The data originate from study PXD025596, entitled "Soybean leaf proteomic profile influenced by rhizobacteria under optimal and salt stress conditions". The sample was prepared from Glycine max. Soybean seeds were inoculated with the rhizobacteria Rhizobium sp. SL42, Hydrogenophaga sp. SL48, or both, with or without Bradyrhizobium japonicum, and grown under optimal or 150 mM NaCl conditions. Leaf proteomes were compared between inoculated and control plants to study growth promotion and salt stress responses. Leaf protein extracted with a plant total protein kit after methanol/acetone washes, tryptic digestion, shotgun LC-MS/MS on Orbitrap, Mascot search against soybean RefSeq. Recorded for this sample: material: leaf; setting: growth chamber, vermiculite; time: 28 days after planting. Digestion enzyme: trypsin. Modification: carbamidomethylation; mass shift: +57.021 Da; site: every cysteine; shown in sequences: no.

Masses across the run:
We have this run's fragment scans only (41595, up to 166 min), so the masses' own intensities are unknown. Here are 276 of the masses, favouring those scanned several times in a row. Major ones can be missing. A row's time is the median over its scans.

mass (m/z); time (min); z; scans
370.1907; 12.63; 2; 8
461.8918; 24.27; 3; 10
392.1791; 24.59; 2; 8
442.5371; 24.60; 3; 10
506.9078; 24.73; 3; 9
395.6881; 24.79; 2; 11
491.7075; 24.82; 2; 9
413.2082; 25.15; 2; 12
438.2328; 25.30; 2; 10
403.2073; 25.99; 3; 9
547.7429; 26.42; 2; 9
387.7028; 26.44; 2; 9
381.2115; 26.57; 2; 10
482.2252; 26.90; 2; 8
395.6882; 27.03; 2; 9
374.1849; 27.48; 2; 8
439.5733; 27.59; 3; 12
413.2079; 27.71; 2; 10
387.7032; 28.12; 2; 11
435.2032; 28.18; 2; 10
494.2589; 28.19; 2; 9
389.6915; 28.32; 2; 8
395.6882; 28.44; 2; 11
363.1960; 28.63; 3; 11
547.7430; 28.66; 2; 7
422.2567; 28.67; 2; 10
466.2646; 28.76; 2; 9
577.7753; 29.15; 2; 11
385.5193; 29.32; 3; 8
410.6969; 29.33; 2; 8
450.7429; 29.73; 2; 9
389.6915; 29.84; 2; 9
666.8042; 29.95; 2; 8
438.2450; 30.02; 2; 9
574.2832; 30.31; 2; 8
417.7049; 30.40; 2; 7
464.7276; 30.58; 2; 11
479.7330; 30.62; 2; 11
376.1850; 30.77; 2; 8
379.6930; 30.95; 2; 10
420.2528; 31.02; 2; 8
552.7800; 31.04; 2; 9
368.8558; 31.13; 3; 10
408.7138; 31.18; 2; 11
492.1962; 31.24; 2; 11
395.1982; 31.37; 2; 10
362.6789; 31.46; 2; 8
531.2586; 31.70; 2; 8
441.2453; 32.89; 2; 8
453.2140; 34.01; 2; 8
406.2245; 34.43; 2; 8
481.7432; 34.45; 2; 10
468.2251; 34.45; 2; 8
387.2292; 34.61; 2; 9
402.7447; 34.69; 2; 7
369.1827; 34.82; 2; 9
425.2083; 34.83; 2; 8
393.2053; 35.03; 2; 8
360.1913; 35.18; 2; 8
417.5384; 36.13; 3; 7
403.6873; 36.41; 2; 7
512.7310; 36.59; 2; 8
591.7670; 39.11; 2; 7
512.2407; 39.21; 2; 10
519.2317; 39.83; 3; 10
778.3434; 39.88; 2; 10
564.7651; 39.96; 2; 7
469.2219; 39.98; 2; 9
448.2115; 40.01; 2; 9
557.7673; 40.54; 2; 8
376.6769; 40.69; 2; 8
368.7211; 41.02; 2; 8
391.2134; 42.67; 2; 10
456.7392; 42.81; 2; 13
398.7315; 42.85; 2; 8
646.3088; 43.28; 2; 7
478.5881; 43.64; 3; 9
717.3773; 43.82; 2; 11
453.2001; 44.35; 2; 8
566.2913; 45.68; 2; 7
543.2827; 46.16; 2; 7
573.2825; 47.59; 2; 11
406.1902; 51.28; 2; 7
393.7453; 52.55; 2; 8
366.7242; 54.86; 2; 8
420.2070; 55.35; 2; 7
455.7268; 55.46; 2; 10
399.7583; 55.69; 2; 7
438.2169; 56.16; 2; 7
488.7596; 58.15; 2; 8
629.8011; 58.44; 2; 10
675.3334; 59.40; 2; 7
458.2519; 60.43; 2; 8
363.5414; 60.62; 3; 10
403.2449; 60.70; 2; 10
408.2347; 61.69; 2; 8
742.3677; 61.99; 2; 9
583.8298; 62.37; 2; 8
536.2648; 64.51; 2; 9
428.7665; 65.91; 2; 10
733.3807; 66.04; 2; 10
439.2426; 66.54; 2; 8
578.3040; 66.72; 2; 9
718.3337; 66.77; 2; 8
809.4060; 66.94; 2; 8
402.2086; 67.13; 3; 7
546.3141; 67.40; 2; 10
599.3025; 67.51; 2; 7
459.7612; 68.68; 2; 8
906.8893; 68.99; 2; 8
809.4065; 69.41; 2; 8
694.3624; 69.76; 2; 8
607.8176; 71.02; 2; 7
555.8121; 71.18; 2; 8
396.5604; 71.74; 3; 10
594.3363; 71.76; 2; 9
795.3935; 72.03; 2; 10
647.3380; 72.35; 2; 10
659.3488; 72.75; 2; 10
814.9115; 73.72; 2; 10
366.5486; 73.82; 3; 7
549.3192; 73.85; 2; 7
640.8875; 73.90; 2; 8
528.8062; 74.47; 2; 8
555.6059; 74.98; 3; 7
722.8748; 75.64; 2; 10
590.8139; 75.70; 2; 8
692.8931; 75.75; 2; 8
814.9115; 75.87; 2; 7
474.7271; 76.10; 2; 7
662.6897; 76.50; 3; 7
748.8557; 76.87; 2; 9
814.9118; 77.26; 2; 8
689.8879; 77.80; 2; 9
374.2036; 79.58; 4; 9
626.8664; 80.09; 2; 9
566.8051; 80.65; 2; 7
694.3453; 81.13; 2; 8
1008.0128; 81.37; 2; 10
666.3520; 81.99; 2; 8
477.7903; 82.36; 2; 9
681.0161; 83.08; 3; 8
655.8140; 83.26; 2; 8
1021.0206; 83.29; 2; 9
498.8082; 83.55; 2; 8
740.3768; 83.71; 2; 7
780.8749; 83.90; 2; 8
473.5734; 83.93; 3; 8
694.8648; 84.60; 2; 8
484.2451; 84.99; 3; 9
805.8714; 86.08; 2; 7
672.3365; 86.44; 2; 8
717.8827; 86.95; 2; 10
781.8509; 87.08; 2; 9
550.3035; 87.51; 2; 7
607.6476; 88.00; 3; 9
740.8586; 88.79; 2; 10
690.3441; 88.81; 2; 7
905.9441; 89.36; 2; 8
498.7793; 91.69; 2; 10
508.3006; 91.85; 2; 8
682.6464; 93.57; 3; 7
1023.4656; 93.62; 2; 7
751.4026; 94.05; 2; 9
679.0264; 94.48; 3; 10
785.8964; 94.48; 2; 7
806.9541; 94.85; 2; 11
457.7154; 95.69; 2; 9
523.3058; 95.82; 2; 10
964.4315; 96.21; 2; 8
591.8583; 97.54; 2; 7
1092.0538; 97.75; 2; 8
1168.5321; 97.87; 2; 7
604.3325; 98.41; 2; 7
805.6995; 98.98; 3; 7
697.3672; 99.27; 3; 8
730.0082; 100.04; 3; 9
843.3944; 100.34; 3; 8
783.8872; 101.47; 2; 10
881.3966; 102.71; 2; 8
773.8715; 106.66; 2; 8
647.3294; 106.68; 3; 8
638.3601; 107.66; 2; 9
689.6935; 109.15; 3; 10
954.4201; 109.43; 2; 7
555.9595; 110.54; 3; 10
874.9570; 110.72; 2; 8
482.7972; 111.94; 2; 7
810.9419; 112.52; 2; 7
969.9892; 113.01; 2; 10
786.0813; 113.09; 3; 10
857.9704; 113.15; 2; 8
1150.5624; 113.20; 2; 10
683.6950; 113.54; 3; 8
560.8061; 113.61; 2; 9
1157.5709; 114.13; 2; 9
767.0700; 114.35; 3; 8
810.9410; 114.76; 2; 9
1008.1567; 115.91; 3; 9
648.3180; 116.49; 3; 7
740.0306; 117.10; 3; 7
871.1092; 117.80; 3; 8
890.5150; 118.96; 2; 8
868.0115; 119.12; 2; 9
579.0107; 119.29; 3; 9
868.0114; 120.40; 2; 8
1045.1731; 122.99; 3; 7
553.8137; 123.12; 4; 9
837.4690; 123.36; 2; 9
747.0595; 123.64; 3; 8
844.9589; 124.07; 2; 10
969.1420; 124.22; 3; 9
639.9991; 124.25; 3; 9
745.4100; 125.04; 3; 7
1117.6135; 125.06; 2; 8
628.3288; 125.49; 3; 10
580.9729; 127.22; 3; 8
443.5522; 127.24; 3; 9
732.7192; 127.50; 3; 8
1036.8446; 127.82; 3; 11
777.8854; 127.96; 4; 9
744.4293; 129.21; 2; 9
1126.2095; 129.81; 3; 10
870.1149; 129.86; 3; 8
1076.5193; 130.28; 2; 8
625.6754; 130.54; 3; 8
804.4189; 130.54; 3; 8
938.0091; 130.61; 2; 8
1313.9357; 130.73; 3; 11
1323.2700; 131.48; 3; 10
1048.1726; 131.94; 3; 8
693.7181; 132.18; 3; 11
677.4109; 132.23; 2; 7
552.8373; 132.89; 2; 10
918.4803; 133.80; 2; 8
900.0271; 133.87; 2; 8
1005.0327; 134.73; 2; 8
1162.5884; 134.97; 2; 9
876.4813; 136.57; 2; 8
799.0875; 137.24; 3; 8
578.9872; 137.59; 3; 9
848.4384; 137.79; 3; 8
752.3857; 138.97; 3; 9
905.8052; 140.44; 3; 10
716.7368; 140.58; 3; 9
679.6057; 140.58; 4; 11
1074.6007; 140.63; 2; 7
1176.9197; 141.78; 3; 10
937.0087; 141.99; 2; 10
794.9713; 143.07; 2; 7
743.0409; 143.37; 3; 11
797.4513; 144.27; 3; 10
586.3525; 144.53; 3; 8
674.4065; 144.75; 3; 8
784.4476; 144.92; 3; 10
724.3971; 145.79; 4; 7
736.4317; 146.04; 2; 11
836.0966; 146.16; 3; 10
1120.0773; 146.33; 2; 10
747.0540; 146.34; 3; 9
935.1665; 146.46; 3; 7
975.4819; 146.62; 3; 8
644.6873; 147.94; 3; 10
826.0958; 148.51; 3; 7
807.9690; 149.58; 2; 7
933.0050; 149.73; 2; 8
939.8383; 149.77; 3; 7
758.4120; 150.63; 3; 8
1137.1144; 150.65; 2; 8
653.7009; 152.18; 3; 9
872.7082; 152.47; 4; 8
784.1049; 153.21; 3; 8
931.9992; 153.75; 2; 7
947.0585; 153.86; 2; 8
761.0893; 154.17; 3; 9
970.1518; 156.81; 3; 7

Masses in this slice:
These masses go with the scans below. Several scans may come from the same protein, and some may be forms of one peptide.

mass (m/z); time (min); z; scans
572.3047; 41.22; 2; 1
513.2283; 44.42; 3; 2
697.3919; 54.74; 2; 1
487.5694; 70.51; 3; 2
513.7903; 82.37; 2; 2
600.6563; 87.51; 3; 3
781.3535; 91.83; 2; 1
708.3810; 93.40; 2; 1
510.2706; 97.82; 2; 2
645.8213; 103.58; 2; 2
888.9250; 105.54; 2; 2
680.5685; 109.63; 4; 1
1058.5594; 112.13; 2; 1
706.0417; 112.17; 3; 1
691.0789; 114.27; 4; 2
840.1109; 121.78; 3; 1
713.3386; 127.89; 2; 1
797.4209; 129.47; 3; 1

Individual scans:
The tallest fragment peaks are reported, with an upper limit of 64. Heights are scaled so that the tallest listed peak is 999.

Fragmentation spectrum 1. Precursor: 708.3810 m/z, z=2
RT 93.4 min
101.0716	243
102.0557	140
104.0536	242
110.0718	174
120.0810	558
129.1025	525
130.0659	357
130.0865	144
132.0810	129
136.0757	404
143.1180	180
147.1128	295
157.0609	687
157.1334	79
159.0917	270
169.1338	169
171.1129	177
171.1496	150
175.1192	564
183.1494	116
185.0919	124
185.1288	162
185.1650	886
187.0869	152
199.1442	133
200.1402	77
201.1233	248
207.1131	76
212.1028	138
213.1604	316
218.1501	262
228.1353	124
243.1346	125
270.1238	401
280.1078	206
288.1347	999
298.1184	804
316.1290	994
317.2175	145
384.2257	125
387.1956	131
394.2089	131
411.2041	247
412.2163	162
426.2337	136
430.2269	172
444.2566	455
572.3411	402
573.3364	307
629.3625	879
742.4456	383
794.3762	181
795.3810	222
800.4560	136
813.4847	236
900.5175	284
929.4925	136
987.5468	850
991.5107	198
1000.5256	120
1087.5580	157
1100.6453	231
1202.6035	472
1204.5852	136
Peptide candidates:
- EWISSALGPSAVAK [99%]
Matched peaks: a_2 at 288.1347, b_2 at 316.1290, y_7 at 629.3625, y_11 at 987.5468, b_2-H2O at 298.1184, y_1-H2O at 129.1025, y_6 at 572.3411, y_8 at 742.4456, y_1 at 147.1128, y_10 at 900.5175, Imm-W at 159.0917, y_2 at 218.1501, y_2-NH3 at 201.1233, b_3-H2O at 411.2041, y_9 at 813.4847, internal-LG-CO at 143.1180, internal-LG at 171.1129, internal-AL at 185.1288, y_3 at 317.2175, y_1-NH3 at 130.0865, a_1 at 102.0557, internal-PSAVA at 426.2337, internal-PS at 185.0919, internal-AL-CO at 157.1334, y_2-H2O at 200.1402

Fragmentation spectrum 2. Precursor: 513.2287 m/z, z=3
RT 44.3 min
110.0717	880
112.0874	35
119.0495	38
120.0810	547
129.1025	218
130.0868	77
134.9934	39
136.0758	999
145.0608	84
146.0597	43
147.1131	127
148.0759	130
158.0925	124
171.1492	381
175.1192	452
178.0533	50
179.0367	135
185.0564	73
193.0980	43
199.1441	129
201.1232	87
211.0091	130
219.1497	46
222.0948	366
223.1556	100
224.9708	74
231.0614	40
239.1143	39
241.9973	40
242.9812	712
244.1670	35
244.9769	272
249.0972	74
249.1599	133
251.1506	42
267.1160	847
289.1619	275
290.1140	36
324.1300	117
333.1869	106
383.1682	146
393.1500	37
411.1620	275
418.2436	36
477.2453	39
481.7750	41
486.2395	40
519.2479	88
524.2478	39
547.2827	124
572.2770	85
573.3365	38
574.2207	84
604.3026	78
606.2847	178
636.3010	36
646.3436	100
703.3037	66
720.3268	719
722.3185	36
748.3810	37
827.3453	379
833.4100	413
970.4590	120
Peptide candidates:
- MYSGEHINSTENR [99%]
Matched peaks: Imm-Y at 136.0758, Imm-H at 110.0717, a_2 at 267.1160, y_6 at 720.3268, y_1 at 175.1192, y_7 at 833.4100, internal-SGEH at 411.1620, y_2 at 289.1619, y_5 at 606.2847, y_1-NH3 at 158.0925, internal-GEH at 324.1300, internal-HI-CO at 223.1556, y_4 at 519.2479, internal-SG at 145.0608, y_6-NH3 at 703.3037, internal-HI at 251.1506, Imm-R-NH3 at 112.0874

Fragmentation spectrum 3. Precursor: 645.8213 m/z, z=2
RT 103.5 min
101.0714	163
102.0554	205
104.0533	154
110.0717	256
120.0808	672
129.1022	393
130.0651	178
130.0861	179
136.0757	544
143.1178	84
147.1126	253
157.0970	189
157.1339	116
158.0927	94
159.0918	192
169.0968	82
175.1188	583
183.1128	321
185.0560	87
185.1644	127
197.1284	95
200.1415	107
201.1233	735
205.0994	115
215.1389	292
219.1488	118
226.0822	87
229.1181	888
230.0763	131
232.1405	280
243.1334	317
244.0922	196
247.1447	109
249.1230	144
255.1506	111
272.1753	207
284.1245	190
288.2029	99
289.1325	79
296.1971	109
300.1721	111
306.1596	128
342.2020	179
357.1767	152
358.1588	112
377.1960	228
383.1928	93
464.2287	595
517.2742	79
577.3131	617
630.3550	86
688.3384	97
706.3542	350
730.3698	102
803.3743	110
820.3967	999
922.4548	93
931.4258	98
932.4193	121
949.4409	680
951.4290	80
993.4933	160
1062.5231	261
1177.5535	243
Peptide candidates:
- LDLENELSAMR [99%]
Matched peaks: y_7 at 820.3967, b_2 at 229.1181, a_2 at 201.1233, y_8 at 949.4409, y_5 at 577.3131, y_4 at 464.2287, y_1 at 175.1188, y_6 at 706.3542, internal-LE at 243.1334, internal-LE-CO at 215.1389, y_9 at 1062.5231, y_10 at 1177.5535, y_3 at 377.1960, Imm-E at 102.0554, internal-EN at 244.0922, b_3 at 342.2020, Imm-M at 104.0533, internal-LEN at 357.1767, y_2 at 306.1596, y_8-NH3 at 932.4193, internal-DLE at 358.1588, y_7-NH3 at 803.3743, y_8-H2O at 931.4258, y_6-H2O at 688.3384, y_1-NH3 at 158.0927, internal-EN-H2O at 226.0822, y_2-NH3 at 289.1325

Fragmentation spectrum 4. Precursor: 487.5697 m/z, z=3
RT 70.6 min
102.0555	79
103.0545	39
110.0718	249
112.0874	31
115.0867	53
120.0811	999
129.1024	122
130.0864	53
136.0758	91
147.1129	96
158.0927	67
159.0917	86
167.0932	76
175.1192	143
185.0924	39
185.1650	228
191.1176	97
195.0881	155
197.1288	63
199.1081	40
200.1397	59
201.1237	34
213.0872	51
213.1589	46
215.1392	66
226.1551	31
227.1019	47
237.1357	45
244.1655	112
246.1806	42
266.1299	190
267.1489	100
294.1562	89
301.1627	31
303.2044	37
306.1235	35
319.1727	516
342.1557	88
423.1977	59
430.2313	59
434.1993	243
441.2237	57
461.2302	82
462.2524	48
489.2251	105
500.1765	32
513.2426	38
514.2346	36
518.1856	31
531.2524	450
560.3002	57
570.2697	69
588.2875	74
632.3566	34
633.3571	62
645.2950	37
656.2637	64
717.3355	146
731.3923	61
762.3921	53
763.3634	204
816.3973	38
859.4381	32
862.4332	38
Peptide candidates:
- FFGHVEVNPDGSR [99%]
Matched peaks: Imm-F at 120.0811, y_3 at 319.1727, y_5 at 531.2524, Imm-H at 110.0718, y_4 at 434.1993, y_5^2 at 266.1299, internal-GH at 195.0881, b_6 at 717.3355, y_1 at 175.1192, b_4 at 489.2251, a_2 at 267.1489, internal-GHV at 294.1562, internal-FGH at 342.1557, a_4 at 461.2302, Imm-E at 102.0555, internal-GH-CO at 167.0932, b_5 at 588.2875, y_1-NH3 at 158.0927, internal-GHVE at 423.1977, internal-FGHV at 441.2237, a_5 at 560.3002, internal-PD at 213.0872, internal-HV at 237.1357, internal-PD-CO at 185.0924, y_5-H2O at 513.2426, b_7 at 816.3973, y_6 at 645.2950, y_3-H2O at 301.1627, Imm-R-NH3 at 112.0874

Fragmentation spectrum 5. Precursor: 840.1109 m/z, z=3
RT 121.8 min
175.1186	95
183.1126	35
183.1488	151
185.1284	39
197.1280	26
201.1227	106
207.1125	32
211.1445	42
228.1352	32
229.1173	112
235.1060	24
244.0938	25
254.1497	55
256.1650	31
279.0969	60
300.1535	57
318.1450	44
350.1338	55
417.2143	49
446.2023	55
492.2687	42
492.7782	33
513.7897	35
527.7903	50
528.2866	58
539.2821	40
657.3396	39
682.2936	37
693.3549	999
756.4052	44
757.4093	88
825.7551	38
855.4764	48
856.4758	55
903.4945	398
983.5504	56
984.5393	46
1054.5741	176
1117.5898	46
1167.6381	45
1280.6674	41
Peptide candidates:
- KWVGGEVVQALAYDVPIPGYQTK [90%]
Matched peaks: y_6 at 693.3549, y_8 at 903.4945, b_10 at 1054.5741, internal-PI-CO at 183.1488, internal-EV at 229.1173, internal-EV-CO at 201.1227, internal-YD at 279.0969, b_5 at 528.2866, b_9 at 983.5504, internal-PGYQ at 446.2023, internal-AYD at 350.1338, b_10^2 at 527.7903, b_8 at 855.4764, y_10 at 1117.5898, y_9-H2O at 984.5393, b_11 at 1167.6381, internal-PGY at 318.1450, b_7 at 756.4052, internal-PI at 211.1445, b_9^2 at 492.2687, y_11 at 1280.6674, y_4 at 539.2821, internal-AL at 185.1284, b_6 at 657.3396, y_9-H2O^2 at 492.7782, internal-VQ at 228.1352, internal-AY-CO at 207.1125, internal-ALA at 256.1650, internal-VP at 197.1280, internal-GGE at 244.0938, internal-AY at 235.1060

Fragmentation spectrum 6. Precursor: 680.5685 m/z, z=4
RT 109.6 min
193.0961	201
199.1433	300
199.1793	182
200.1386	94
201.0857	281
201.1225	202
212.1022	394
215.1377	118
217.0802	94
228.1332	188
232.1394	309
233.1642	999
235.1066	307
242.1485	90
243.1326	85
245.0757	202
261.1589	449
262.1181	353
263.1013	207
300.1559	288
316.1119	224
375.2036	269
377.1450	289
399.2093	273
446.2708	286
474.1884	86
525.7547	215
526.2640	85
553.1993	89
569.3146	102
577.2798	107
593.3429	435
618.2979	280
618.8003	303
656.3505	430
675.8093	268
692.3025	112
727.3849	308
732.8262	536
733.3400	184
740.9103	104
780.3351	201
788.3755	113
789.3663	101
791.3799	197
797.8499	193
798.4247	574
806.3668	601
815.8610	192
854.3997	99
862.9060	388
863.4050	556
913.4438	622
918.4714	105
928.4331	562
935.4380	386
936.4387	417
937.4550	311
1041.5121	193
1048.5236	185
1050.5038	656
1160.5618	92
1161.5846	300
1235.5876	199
Peptide candidates:
- ASAEDFNLFLFNDGQHDAASGLHSR [99%]
Matched peaks: y_10 at 1050.5038, y_9 at 913.4438, y_15^2 at 806.3668, y_8 at 798.4247, y_16^2+i at 863.4050, y_14^2 at 732.8262, y_6 at 656.3505, y_17^2 at 936.4387, b_3-H2O at 212.1022, y_16^2 at 862.9060, y_7 at 727.3849, y_12^2+i at 618.8003, internal-DFN at 377.1450, y_12^2 at 618.2979, y_3 at 399.2093, internal-FNL at 375.2036, y_13^2 at 675.8093, internal-AED at 316.1119, y_10^2 at 525.7547, y_12 at 1235.5876, y_15-NH3^2 at 797.8499, y_5 at 569.3146, y_23^3 at 854.3997, y_11-H2O at 1160.5618, b_5 at 474.1884, y_7^3 at 243.1326

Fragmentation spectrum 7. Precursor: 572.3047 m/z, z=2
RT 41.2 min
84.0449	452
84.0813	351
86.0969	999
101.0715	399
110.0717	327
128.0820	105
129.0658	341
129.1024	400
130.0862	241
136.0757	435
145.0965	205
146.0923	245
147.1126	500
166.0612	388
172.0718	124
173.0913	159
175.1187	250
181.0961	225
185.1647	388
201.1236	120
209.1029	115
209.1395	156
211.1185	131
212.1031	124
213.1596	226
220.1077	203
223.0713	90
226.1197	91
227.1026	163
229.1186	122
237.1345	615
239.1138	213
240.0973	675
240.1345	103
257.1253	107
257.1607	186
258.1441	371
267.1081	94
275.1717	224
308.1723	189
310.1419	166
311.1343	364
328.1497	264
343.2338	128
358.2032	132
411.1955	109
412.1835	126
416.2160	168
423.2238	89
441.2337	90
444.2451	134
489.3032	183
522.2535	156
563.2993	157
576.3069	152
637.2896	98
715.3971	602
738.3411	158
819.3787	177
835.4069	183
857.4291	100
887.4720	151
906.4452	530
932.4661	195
Peptide candidates:
- QQATPETIQK [99%]
Matched peaks: Imm-L/I at 86.0969, b_2-NH3 at 240.0973, y_6 at 715.3971, y_1 at 147.1126, Imm-E-H2O at 84.0449, y_1-H2O at 129.1024, a_1 at 101.0715, y_2-NH3 at 258.1441, b_3-NH3 at 311.1343, Imm-K-NH3 at 84.0813, internal-TPE at 328.1497, y_1-NH3 at 130.0862, y_2 at 275.1717, b_2-H2O at 239.1138, y_2-H2O at 257.1607, y_4 at 489.3032, internal-TPE-H2O at 310.1419, b_7-H2O at 738.3411, parent-H2O^2 at 563.2993, y_8^2 at 444.2451, y_6^2 at 358.2032, b_4-NH3 at 412.1835, b_4-H2O at 411.1955, b_2 at 257.1253, b_6-H2O at 637.2896, internal-PETI at 441.2337

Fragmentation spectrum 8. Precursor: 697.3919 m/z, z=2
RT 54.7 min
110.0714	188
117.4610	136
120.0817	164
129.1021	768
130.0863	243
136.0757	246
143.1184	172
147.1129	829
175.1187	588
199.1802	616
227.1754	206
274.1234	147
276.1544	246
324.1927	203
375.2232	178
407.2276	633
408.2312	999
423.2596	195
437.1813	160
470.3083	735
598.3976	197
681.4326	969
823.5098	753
Peptide candidates:
- ILDDNPQKPVVR [90%]
Matched peaks: y_7 at 823.5098, y_4 at 470.3083, a_2 at 199.1802, y_1 at 175.1187, b_2 at 227.1754, b_3-H2O at 324.1927, y_5 at 598.3976

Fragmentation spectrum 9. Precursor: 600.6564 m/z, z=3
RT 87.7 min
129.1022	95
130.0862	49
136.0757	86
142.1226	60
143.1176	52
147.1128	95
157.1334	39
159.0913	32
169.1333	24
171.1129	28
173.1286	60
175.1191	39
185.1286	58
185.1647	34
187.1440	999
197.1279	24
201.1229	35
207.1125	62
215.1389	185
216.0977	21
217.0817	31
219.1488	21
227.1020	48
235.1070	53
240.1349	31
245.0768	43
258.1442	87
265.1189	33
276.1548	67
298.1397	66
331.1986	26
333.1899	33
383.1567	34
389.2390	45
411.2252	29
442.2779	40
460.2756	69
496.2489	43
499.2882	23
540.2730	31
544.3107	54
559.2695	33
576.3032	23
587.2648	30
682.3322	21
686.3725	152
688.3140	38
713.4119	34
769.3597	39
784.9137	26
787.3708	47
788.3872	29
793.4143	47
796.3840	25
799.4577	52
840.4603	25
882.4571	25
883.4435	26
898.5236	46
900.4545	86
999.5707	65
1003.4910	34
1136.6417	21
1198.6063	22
Peptide candidates:
- TIAYTNHTVLPEALEK [99%]
Matched peaks: a_2 at 187.1440, b_2 at 215.1389, y_6 at 686.3725, y_1-H2O at 129.1022, y_1 at 147.1128, y_2-H2O at 258.1442, Imm-Y at 136.0757, y_4 at 460.2756, y_2 at 276.1548, internal-PEA at 298.1397, y_9 at 999.5707, internal-AY-CO at 207.1125, internal-TV-CO at 173.1286, internal-IA at 185.1286, internal-AY at 235.1070, y_7 at 799.4577, y_1-NH3 at 130.0862, internal-PE at 227.1020, y_14^2 at 793.4143, y_8 at 898.5236, y_3 at 389.2390, internal-IA-CO at 157.1334, internal-TV at 201.1229, internal-YT at 265.1189, internal-LPEA at 411.2252, b_2-H2O at 197.1279, internal-TN at 216.0977

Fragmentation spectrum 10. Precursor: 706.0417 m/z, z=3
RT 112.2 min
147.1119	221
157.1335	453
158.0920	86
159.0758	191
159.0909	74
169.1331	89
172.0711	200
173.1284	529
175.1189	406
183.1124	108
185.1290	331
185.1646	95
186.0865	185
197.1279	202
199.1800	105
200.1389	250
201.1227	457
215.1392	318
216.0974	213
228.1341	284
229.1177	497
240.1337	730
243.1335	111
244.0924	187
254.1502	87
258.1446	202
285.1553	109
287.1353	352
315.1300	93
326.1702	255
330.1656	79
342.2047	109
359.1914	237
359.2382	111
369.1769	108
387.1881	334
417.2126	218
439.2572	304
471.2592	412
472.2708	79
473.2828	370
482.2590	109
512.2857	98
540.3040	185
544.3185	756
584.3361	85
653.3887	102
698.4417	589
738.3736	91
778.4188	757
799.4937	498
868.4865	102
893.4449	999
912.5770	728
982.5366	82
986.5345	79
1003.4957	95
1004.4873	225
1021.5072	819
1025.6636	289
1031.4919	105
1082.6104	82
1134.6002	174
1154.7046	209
Peptide candidates:
- ALTNAIGNLNIQDAYANALR [99%]
Matched peaks: y_8 at 893.4449, y_9 at 1021.5072, y_7 at 778.4188, y_5 at 544.3185, a_2 at 157.1335, b_5 at 471.2592, y_1 at 175.1189, y_4 at 473.2828, internal-TNA at 287.1353, b_2 at 185.1290, y_9-NH3 at 1004.4873, y_10 at 1134.6002, y_3 at 359.2382, internal-IGN at 285.1553, b_9 at 868.4865, y_9-H2O at 1003.4957, internal-QDA at 315.1300, y_13^2 at 738.3736, y_1-NH3 at 158.0920, b_6 at 584.3361, b_10 at 982.5366
Probably mixed in: GTVEIITPVELIK (2+), giving y_1 at 147.1119, b_2 at 159.0758, b_3 at 258.1446, b_4 at 387.1881, y_6 at 698.4417, y_7 at 799.4937, y_8 at 912.5770, y_9 at 1025.6636, y_10 at 1154.7046

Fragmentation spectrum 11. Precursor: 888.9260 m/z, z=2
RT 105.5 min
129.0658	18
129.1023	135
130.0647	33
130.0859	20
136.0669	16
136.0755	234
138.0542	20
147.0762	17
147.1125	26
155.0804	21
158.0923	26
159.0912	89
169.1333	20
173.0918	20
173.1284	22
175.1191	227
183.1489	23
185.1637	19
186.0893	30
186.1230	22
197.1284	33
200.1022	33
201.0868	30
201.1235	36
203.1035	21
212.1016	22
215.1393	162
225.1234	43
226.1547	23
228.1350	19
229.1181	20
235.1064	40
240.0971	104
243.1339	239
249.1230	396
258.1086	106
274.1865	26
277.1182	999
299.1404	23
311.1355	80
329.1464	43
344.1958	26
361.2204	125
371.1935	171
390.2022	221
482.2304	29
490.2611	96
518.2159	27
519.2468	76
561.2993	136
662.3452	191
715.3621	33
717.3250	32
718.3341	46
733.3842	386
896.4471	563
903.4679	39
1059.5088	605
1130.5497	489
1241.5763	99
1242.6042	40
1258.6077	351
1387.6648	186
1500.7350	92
Peptide candidates:
- FELEQAYYATAESVR [99%]
Matched peaks: b_2 at 277.1182, y_9 at 1059.5088, y_8 at 896.4471, y_10 at 1130.5497, a_2 at 249.1230, y_7 at 733.3842, y_11 at 1258.6077, internal-EL at 243.1339, Imm-Y at 136.0755, y_1 at 175.1191, b_3 at 390.2022, y_6 at 662.3452, internal-LEQ at 371.1935, internal-EL-CO at 215.1393, y_5 at 561.2993, y_3 at 361.2204, internal-EQ at 258.1086, internal-EQ-H2O at 240.0971, y_11-NH3 at 1241.5763, y_4 at 490.2611, y_13 at 1500.7350, internal-EQA-H2O at 311.1355, b_4 at 519.2468, b_6 at 718.3341, internal-EQA at 329.1464, internal-EL-H2O at 225.1234, internal-AY at 235.1064, internal-QA at 200.1022, internal-AE at 201.0868, y_2 at 274.1865, y_1-NH3 at 158.0923, y_3-NH3 at 344.1958, internal-AT-H2O at 155.0804, internal-AT at 173.0918

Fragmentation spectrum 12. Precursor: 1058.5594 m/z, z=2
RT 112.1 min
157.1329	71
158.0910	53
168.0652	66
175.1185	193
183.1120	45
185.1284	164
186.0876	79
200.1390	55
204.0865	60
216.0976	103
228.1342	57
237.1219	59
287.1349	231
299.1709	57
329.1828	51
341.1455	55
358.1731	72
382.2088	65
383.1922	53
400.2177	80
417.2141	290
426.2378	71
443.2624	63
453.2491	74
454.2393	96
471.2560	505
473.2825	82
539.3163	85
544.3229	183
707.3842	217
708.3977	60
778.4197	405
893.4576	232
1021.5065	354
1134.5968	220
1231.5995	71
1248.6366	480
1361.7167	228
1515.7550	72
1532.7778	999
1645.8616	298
Same neutral mass as scan 10, in a different charge state and at about the same time. Shared peaks include that scan's b_5, y_1, y_4, y_5, y_7, y_8, y_9 and y_10.
Peptide candidates:
- ALTNAIGNLNIQDAYANALR [99%]
Matched peaks: y_14 at 1532.7778, b_5 at 471.2560, y_11 at 1248.6366, y_7 at 778.4197, y_9 at 1021.5065, y_15 at 1645.8616, y_8 at 893.4576, internal-TNA at 287.1349, y_12 at 1361.7167, y_10 at 1134.5968, y_6 at 707.3842, y_1 at 175.1185, y_5 at 544.3229, b_2 at 185.1284, internal-TN at 216.0976, y_4 at 473.2825, b_4 at 400.2177, internal-NA at 186.0876, b_5-H2O at 453.2491, y_14-NH3 at 1515.7550, a_2 at 157.1329, y_11-NH3 at 1231.5995, b_4-H2O at 382.2088, a_5 at 443.2624, internal-NL at 228.1342, internal-NAI at 299.1709, internal-NL-CO at 200.1390, y_1-NH3 at 158.0910, b_4-NH3 at 383.1922, internal-LTN at 329.1828

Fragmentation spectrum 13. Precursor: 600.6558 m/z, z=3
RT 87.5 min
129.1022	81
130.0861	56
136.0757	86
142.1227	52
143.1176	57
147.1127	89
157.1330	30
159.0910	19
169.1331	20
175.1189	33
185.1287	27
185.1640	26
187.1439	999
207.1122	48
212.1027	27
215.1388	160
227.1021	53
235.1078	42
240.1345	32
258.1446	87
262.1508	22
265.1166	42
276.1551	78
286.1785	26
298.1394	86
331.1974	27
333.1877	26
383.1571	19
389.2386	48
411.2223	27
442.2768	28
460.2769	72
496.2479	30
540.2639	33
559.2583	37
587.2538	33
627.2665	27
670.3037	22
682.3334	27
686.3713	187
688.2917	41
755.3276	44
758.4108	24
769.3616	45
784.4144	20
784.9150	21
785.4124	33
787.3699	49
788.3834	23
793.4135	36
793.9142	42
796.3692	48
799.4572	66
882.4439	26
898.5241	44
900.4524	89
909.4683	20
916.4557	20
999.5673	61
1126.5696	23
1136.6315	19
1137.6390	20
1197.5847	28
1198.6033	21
The same precursor as scan 9 and at about the same time. Shared peaks include scan 9's y_2, y_3, y_4, y_6, y_7, y_8, y_9 and y_14^2.
Peptide candidates:
- TIAYTNHTVLPEALEK [99%]
Matched peaks: a_2 at 187.1439, y_6 at 686.3713, b_2 at 215.1388, y_1 at 147.1127, y_2-H2O at 258.1446, internal-PEA at 298.1394, Imm-Y at 136.0757, y_1-H2O at 129.1022, y_2 at 276.1551, y_4 at 460.2769, y_7 at 799.4572, y_9 at 999.5673, y_1-NH3 at 130.0861, internal-PE at 227.1021, y_3 at 389.2386, internal-AY-CO at 207.1122, y_8 at 898.5241, y_14^2+i at 793.9142, internal-AY at 235.1078, internal-YT at 265.1166, y_14^2 at 793.4135, internal-PEALE at 540.2639, y_14-H2O^2+2i at 785.4124, internal-IA-CO at 157.1330, internal-IA at 185.1287, internal-LPEA at 411.2223, b_3 at 286.1785, y_14-H2O^2+i at 784.9150, y_10+i at 1137.6390, y_14-H2O^2 at 784.4144, y_10 at 1136.6315

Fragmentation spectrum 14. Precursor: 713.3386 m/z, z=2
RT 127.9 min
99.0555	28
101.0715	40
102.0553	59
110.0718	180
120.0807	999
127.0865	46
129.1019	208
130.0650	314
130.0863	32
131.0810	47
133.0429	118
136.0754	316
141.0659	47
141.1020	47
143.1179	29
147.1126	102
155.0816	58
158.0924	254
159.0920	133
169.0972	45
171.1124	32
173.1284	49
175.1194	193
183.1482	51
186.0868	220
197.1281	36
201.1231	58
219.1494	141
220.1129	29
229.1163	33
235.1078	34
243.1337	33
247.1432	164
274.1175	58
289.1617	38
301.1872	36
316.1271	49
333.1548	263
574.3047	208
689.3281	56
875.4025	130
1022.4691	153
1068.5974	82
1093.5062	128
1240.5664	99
Peptide candidates:
- NAFAFWDWVGGR [99%]
Matched peaks: Imm-F at 120.0807, b_3 at 333.1548, a_2 at 158.0924, b_2 at 186.0868, y_5 at 574.3047, y_1 at 175.1194, y_8 at 1022.4691, Imm-W at 159.0920, y_7 at 875.4025, y_9 at 1093.5062, y_10 at 1240.5664, y_6 at 689.3281, b_3-NH3 at 316.1271, y_3 at 289.1617

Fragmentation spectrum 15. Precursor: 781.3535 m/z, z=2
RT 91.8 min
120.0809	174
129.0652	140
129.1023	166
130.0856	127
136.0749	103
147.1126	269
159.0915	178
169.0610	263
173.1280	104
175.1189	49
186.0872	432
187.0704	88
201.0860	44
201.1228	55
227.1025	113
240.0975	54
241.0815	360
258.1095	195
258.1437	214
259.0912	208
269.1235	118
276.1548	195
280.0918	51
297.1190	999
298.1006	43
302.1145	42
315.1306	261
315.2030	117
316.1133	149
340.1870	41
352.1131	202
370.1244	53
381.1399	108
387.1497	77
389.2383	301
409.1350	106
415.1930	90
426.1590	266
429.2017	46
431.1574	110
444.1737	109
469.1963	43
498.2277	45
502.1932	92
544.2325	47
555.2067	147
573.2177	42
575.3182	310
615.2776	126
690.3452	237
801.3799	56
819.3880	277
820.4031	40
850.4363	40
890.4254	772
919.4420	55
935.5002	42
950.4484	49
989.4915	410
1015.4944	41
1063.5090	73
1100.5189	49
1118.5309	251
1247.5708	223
Peptide candidates:
- EGQEEVAEDWLEK [99%]
Matched peaks: b_3-H2O at 297.1190, y_7 at 890.4254, internal-GQ at 186.0872, y_8 at 989.4915, internal-EE-H2O at 241.0815, y_4 at 575.3182, y_3 at 389.2383, y_6 at 819.3880, y_1 at 147.1126, b_4-H2O at 426.1590, b_2-H2O at 169.0610, b_3 at 315.1306, y_9 at 1118.5309, y_5 at 690.3452, y_10 at 1247.5708, y_2-H2O at 258.1437, internal-EE at 259.0912, y_2 at 276.1548, internal-QE at 258.1095, Imm-W at 159.0915, y_1-H2O at 129.1023, internal-AED at 316.1133, b_5-H2O at 555.2067, y_1-NH3 at 130.0856, internal-EDW at 431.1574, b_4 at 444.1737, internal-AEDW at 502.1932, b_2 at 187.0704, internal-QEE at 387.1497, y_6-H2O at 801.3799, internal-QE-H2O at 240.0975, y_9-H2O at 1100.5189, internal-AE at 201.0860, b_3-NH3 at 298.1006, internal-DW at 302.1145, b_5 at 573.2177

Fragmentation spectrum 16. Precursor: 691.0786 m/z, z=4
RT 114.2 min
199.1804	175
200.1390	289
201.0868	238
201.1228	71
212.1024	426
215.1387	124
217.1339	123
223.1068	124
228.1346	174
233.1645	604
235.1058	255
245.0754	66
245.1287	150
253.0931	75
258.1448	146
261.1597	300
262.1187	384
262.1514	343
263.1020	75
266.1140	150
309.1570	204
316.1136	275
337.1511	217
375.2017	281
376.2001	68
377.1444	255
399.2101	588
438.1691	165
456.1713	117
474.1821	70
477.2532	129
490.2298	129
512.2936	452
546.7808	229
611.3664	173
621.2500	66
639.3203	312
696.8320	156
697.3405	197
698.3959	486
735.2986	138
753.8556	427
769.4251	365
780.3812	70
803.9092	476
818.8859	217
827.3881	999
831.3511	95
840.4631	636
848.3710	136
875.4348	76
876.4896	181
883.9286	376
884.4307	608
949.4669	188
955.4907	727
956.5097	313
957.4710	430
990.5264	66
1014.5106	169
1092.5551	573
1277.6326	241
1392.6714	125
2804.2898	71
Peptide candidates:
- ASAEDFNLFLFNDGQHDAASVLHSR [99%]
Matched peaks: y_15^2 at 827.3881, y_9 at 955.4907, y_8 at 840.4631, y_16^2+i at 884.4307, internal-LF-CO at 233.1645, y_3 at 399.2101, y_10 at 1092.5551, y_6 at 698.3959, y_4 at 512.2936, y_17^2 at 957.4710, y_14^2 at 753.8556, b_3-H2O at 212.1024, internal-FN at 262.1187, y_16^2 at 883.9286, y_7 at 769.4251, y_2 at 262.1514, y_12^2 at 639.3203, internal-LF at 261.1597, internal-NL-CO at 200.1390, internal-FNL at 375.2017, internal-AED at 316.1136, internal-DF-CO at 235.1058, internal-DFN at 377.1444, y_12 at 1277.6326, internal-AE at 201.0868, y_10^2 at 546.7808, y_15-NH3^2 at 818.8859, internal-NL at 228.1346, y_5 at 611.3664, y_13^2 at 696.8320, y_2-NH3 at 245.1287, internal-ASV at 258.1448, b_7 at 735.2986, b_8 at 848.3710, internal-DFNL at 490.2298, y_13 at 1392.6714, b_5-H2O at 456.1713, b_8-NH3 at 831.3511, internal-DF at 263.1020, internal-HD at 253.0931, b_5 at 474.1821, internal-ED at 245.0754, b_6 at 621.2500

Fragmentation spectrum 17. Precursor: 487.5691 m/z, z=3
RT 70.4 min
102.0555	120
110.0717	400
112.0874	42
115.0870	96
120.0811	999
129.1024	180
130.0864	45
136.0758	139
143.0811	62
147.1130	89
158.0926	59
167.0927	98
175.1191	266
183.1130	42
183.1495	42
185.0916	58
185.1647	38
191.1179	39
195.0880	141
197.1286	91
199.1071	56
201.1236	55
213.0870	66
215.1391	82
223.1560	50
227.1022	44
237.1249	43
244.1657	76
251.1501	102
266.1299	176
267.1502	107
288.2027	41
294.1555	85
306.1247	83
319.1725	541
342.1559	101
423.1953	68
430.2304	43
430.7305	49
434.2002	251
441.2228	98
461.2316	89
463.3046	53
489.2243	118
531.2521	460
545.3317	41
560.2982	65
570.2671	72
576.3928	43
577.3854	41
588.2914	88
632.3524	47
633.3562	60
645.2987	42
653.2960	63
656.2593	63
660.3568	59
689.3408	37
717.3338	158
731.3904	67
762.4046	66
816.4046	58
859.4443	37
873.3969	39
Same precursor as scan 4 and at about the same time. The peaks in common include scan 4's b_6, b_7, y_1, y_3, y_4, y_5, y_5^2 and y_6.
Peptide candidates:
- FFGHVEVNPDGSR [99%]
Matched peaks: Imm-F at 120.0811, y_3 at 319.1725, y_5 at 531.2521, Imm-H at 110.0717, y_1 at 175.1191, y_4 at 434.2002, y_5^2 at 266.1299, b_6 at 717.3338, internal-GH at 195.0880, Imm-E at 102.0555, b_4 at 489.2243, a_2 at 267.1502, internal-FGH at 342.1559, internal-GH-CO at 167.0927, internal-FGHV at 441.2228, a_4 at 461.2316, b_5 at 588.2914, internal-GHV at 294.1555, internal-GHVE at 423.1953, internal-PD at 213.0870, a_5 at 560.2982, y_1-NH3 at 158.0926, internal-PD-CO at 185.0916, b_7 at 816.4046, Imm-R-NH3 at 112.0874, y_6 at 645.2987, a_6 at 689.3408

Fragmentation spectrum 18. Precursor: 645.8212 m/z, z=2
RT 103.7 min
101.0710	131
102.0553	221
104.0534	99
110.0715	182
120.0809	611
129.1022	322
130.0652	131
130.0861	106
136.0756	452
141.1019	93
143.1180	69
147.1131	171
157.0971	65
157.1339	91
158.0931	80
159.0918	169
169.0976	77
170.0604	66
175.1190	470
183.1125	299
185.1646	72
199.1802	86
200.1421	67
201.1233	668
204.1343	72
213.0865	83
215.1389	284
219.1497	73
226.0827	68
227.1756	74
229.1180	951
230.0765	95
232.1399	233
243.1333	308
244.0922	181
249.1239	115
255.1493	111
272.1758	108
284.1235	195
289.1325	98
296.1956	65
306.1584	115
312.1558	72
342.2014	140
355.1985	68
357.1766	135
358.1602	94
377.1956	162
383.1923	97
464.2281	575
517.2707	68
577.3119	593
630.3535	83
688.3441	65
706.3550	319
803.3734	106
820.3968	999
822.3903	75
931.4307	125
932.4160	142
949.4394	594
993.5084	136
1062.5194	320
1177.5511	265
The same precursor as scan 3 and at about the same time. Recurring here: that scan's y_3, y_4, y_5, y_6, y_7, y_8, y_9 and y_10.
Peptide candidates:
- LDLENELSAMR [99%]
Matched peaks: y_7 at 820.3968, b_2 at 229.1180, a_2 at 201.1233, y_8 at 949.4394, y_5 at 577.3119, y_4 at 464.2281, y_1 at 175.1190, y_9 at 1062.5194, y_6 at 706.3550, internal-LE at 243.1333, internal-LE-CO at 215.1389, y_10 at 1177.5511, Imm-E at 102.0553, internal-EN at 244.0922, y_3 at 377.1956, y_8-NH3 at 932.4160, b_3 at 342.2014, internal-LEN at 357.1766, y_8-H2O at 931.4307, y_2 at 306.1584, y_7-NH3 at 803.3734, Imm-M at 104.0534, y_2-NH3 at 289.1325, internal-DLE at 358.1602, y_1-NH3 at 158.0931, internal-EN-H2O at 226.0827, y_6-H2O at 688.3441

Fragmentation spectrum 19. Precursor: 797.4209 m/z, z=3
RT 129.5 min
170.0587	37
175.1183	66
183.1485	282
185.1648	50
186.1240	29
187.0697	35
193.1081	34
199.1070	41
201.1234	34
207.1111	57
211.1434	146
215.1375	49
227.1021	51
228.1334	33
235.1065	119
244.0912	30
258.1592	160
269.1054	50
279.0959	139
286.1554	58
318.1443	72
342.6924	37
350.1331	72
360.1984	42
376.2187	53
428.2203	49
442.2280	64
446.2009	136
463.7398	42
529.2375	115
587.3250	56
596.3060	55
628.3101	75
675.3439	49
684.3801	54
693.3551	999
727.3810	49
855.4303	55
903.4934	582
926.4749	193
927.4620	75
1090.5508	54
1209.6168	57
Peptide candidates:
- WVGGEVVQALAYDVPIPGYQTK [90%]
Matched peaks: y_6 at 693.3551, y_8 at 903.4934, internal-PI-CO at 183.1485, b_9 at 926.4749, a_2 at 258.1592, internal-PI at 211.1434, internal-YD at 279.0959, internal-PGYQ at 446.2009, internal-AY at 235.1065, b_5 at 529.2375, b_6 at 628.3101, internal-PGY at 318.1443, internal-AYD at 350.1331, b_2 at 286.1554, internal-AY-CO at 207.1111, y_5 at 596.3060, b_8 at 855.4303, y_3 at 376.2187, b_7 at 727.3810, y_6-H2O at 675.3439, internal-GE at 187.0697, internal-VQ at 228.1334, internal-GGE at 244.0912

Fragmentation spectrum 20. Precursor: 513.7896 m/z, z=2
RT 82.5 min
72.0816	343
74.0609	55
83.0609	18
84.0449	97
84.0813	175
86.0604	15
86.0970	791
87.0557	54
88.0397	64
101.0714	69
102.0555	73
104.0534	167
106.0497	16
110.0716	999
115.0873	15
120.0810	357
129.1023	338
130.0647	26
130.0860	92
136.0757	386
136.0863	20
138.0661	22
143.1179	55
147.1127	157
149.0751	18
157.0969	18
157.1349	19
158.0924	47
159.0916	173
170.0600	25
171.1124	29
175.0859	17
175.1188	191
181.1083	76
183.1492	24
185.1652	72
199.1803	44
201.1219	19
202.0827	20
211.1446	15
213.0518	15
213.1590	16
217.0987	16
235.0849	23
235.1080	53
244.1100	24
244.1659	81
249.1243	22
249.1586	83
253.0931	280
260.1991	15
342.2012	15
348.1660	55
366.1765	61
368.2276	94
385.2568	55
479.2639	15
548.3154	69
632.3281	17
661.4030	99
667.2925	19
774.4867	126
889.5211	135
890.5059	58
Peptide candidates:
- HDILYPIR [99%]
Matched peaks: Imm-H at 110.0716, Imm-L/I at 86.0970, Imm-Y at 136.0757, b_2 at 253.0931, y_1 at 175.1188, y_7 at 889.5211, y_6 at 774.4867, y_5 at 661.4030, y_3-NH3 at 368.2276, y_4 at 548.3154, Imm-D at 88.0397, b_3 at 366.1765, b_3-H2O at 348.1660, y_3 at 385.2568, y_1-NH3 at 158.0924, internal-PI-CO at 183.1492, b_2-H2O at 235.0849, b_4 at 479.2639, internal-PI at 211.1446, internal-DIL at 342.2012

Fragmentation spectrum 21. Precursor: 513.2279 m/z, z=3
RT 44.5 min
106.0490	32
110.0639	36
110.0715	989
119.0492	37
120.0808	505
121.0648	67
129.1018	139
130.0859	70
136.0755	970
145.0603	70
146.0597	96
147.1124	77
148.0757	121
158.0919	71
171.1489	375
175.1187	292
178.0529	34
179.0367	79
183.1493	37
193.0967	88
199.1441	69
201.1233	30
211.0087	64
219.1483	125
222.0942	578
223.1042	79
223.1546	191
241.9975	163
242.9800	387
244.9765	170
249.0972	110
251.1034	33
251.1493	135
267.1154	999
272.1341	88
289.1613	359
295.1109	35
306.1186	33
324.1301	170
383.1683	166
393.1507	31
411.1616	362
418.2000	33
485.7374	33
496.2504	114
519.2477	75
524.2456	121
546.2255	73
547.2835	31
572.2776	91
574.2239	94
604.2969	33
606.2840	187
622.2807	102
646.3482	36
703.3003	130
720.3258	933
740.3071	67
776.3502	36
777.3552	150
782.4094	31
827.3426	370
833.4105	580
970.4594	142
Same precursor as scan 2 and at about the same time. The peaks in common include that scan's y_1, y_2, y_4, y_5, y_6 and y_7.
Peptide candidates:
- MYSGEHINSTENR [99%]
Matched peaks: a_2 at 267.1154, Imm-H at 110.0715, Imm-Y at 136.0755, y_6 at 720.3258, y_7 at 833.4105, internal-SGEH at 411.1616, y_2 at 289.1613, y_1 at 175.1187, internal-HI-CO at 223.1546, y_5 at 606.2840, internal-GEH at 324.1301, y_8 at 970.4594, internal-HI at 251.1493, y_6-NH3 at 703.3003, y_11^2 at 622.2807, y_2-NH3 at 272.1341, y_4 at 519.2477, y_1-NH3 at 158.0919, internal-SG at 145.0603, b_2 at 295.1109, y_8^2 at 485.7374, internal-YS at 251.1034, y_3 at 418.2000, internal-GEH-H2O at 306.1186

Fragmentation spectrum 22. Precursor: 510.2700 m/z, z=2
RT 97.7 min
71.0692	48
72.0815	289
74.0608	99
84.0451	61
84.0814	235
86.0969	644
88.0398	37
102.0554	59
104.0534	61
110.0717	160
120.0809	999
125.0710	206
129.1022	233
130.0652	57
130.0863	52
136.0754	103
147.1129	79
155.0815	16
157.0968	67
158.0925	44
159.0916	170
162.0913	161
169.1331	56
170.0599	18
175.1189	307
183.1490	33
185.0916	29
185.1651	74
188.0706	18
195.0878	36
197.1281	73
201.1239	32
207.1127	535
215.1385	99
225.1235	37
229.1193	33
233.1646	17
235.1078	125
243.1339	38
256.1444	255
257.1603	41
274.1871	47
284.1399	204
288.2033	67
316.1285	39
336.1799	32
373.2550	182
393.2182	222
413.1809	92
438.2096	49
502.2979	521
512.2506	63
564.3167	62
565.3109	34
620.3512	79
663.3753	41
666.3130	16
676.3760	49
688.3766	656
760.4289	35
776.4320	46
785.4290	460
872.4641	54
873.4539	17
Peptide candidates:
- FSPWEVVR [99%]
Matched peaks: Imm-F at 120.0809, y_5 at 688.3766, a_2 at 207.1127, y_4 at 502.2979, y_6 at 785.4290, y_1 at 175.1189, Imm-V at 72.0815, internal-PW-CO at 256.1444, y_6^2 at 393.2182, internal-PW at 284.1399, y_3 at 373.2550, Imm-W at 159.0916, b_2 at 235.1078, internal-PWE at 413.1809, internal-SP-CO at 157.0968, internal-PWEV at 512.2506, Imm-E-H2O at 84.0451, Imm-E at 102.0554, y_7 at 872.4641, y_2 at 274.1871, y_1-NH3 at 158.0925, y_2-NH3 at 257.1603, internal-WE at 316.1285, internal-EV at 229.1193, internal-EV-CO at 201.1239, y_5-NH3^2 at 336.1799, internal-SP at 185.0916

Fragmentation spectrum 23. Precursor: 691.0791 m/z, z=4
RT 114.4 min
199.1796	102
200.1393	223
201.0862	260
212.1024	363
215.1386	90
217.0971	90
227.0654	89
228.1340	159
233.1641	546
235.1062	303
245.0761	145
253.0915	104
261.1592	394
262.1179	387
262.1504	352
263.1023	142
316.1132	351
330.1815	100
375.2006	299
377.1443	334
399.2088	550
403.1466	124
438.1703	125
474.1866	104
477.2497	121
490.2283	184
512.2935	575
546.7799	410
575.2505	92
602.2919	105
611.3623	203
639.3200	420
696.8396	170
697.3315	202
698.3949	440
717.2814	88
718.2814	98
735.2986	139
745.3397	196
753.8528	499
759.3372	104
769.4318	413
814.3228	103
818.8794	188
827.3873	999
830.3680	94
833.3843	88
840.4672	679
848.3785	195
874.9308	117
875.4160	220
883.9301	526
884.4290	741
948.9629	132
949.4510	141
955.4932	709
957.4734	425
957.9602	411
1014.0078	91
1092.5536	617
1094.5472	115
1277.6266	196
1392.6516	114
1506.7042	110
The same precursor as scan 16 and at about the same time. Recurring here: that scan's y_12, y_12^2, y_13, y_13^2, y_14^2, y_15^2, y_16^2 and y_17^2.
Peptide candidates:
- ASAEDFNLFLFNDGQHDAASVLHSR [99%]
Matched peaks: y_15^2 at 827.3873, y_16^2+i at 884.4290, y_9 at 955.4932, y_8 at 840.4672, y_10 at 1092.5536, y_4 at 512.2935, y_3 at 399.2088, internal-LF-CO at 233.1641, y_16^2 at 883.9301, y_14^2 at 753.8528, y_6 at 698.3949, y_17^2 at 957.4734, y_12^2 at 639.3200, y_7 at 769.4318, y_10^2 at 546.7799, internal-LF at 261.1592, internal-FN at 262.1179, b_3-H2O at 212.1024, y_2 at 262.1504, internal-AED at 316.1132, internal-DFN at 377.1443, internal-DF-CO at 235.1062, internal-FNL at 375.2006, internal-AE at 201.0862, internal-NL-CO at 200.1393, y_16-NH3^2 at 875.4160, y_5 at 611.3623, y_14-NH3^2 at 745.3397, y_12 at 1277.6266, b_8 at 848.3785, y_15-NH3^2 at 818.8794, internal-DFNL at 490.2283, y_13^2 at 696.8396, internal-NL at 228.1340, internal-ED at 245.0761, internal-DF at 263.1023, b_7 at 735.2986, internal-DGQH at 438.1703, internal-SAED at 403.1466, y_16-H2O^2 at 874.9308, y_13 at 1392.6516, y_14 at 1506.7042, y_11-NH3^2 at 602.2919, internal-HD at 253.0915, b_5 at 474.1866, b_8-H2O at 830.3680, y_18^2 at 1014.0078, internal-ED-H2O at 227.0654, b_7-H2O at 717.2814

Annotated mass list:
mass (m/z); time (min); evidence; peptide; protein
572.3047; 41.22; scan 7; QQATPETIQK; Glucose-6-phosphate isomerase (I1JTB8)
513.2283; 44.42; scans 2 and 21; MYSGEHINSTENR; Glucose-6-phosphate isomerase (I1JTB8)
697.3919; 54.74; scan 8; ILDDNPQKPVVR; Alpha-1,4 glucan phosphorylase (I1KYU6)
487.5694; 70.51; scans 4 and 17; FFGHVEVNPDGSR; Alpha-1,4 glucan phosphorylase (I1KYU6)
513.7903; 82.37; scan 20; HDILYPIR; Alpha-1,4 glucan phosphorylase (I1KYU6)
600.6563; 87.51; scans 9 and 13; TIAYTNHTVLPEALEK; Alpha-1,4 glucan phosphorylase (I1KYU6)
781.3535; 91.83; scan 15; EGQEEVAEDWLEK; Alpha-1,4 glucan phosphorylase (I1KYU6)
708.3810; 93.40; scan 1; EWISSALGPSAVAK; Glucose-6-phosphate isomerase (I1JTB8)
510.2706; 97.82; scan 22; FSPWEVVR; Alpha-1,4 glucan phosphorylase (I1KYU6)
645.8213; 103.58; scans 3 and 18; LDLENELSAMR; Alpha-1,4 glucan phosphorylase (I1KYU6)
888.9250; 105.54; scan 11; FELEQAYYATAESVR; Alpha-1,4 glucan phosphorylase (I1KYU6)
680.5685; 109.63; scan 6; ASAEDFNLFLFNDGQHDAASGLHSR; a variant or close relative of Alpha-1,4 glucan phosphorylase (I1KYU6)
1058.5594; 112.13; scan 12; ALTNAIGNLNIQDAYANALR; Alpha-1,4 glucan phosphorylase (I1KYU6)
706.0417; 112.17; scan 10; ALTNAIGNLNIQDAYANALR; Alpha-1,4 glucan phosphorylase (I1KYU6)
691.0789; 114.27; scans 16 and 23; ASAEDFNLFLFNDGQHDAASVLHSR; Alpha-1,4 glucan phosphorylase (I1KYU6)
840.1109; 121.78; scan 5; KWVGGEVVQALAYDVPIPGYQTK; Alpha-1,4 glucan phosphorylase (I1KYU6)
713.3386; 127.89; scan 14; NAFAFWDWVGGR; Glucose-6-phosphate isomerase (I1JTB8)
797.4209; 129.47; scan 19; WVGGEVVQALAYDVPIPGYQTK; Alpha-1,4 glucan phosphorylase (I1KYU6)

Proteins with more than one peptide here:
- Scans 1, 2, 7, 14 and 21: 4 peptides of Glucose-6-phosphate isomerase (LOC100807719, I1JTB8). These scans cover residues 55-64, 81-93, 229-242 and 263-274 of its 568 residues.
- Scans 3, 4, 5, 6, 8, 9, 10, 11, 12, 13, 15, 16, 17, 18, 19, 20, 22 and 23: 13 peptides of Alpha-1,4 glucan phosphorylase (LOC100789789, I1KYU6) or of its close relatives.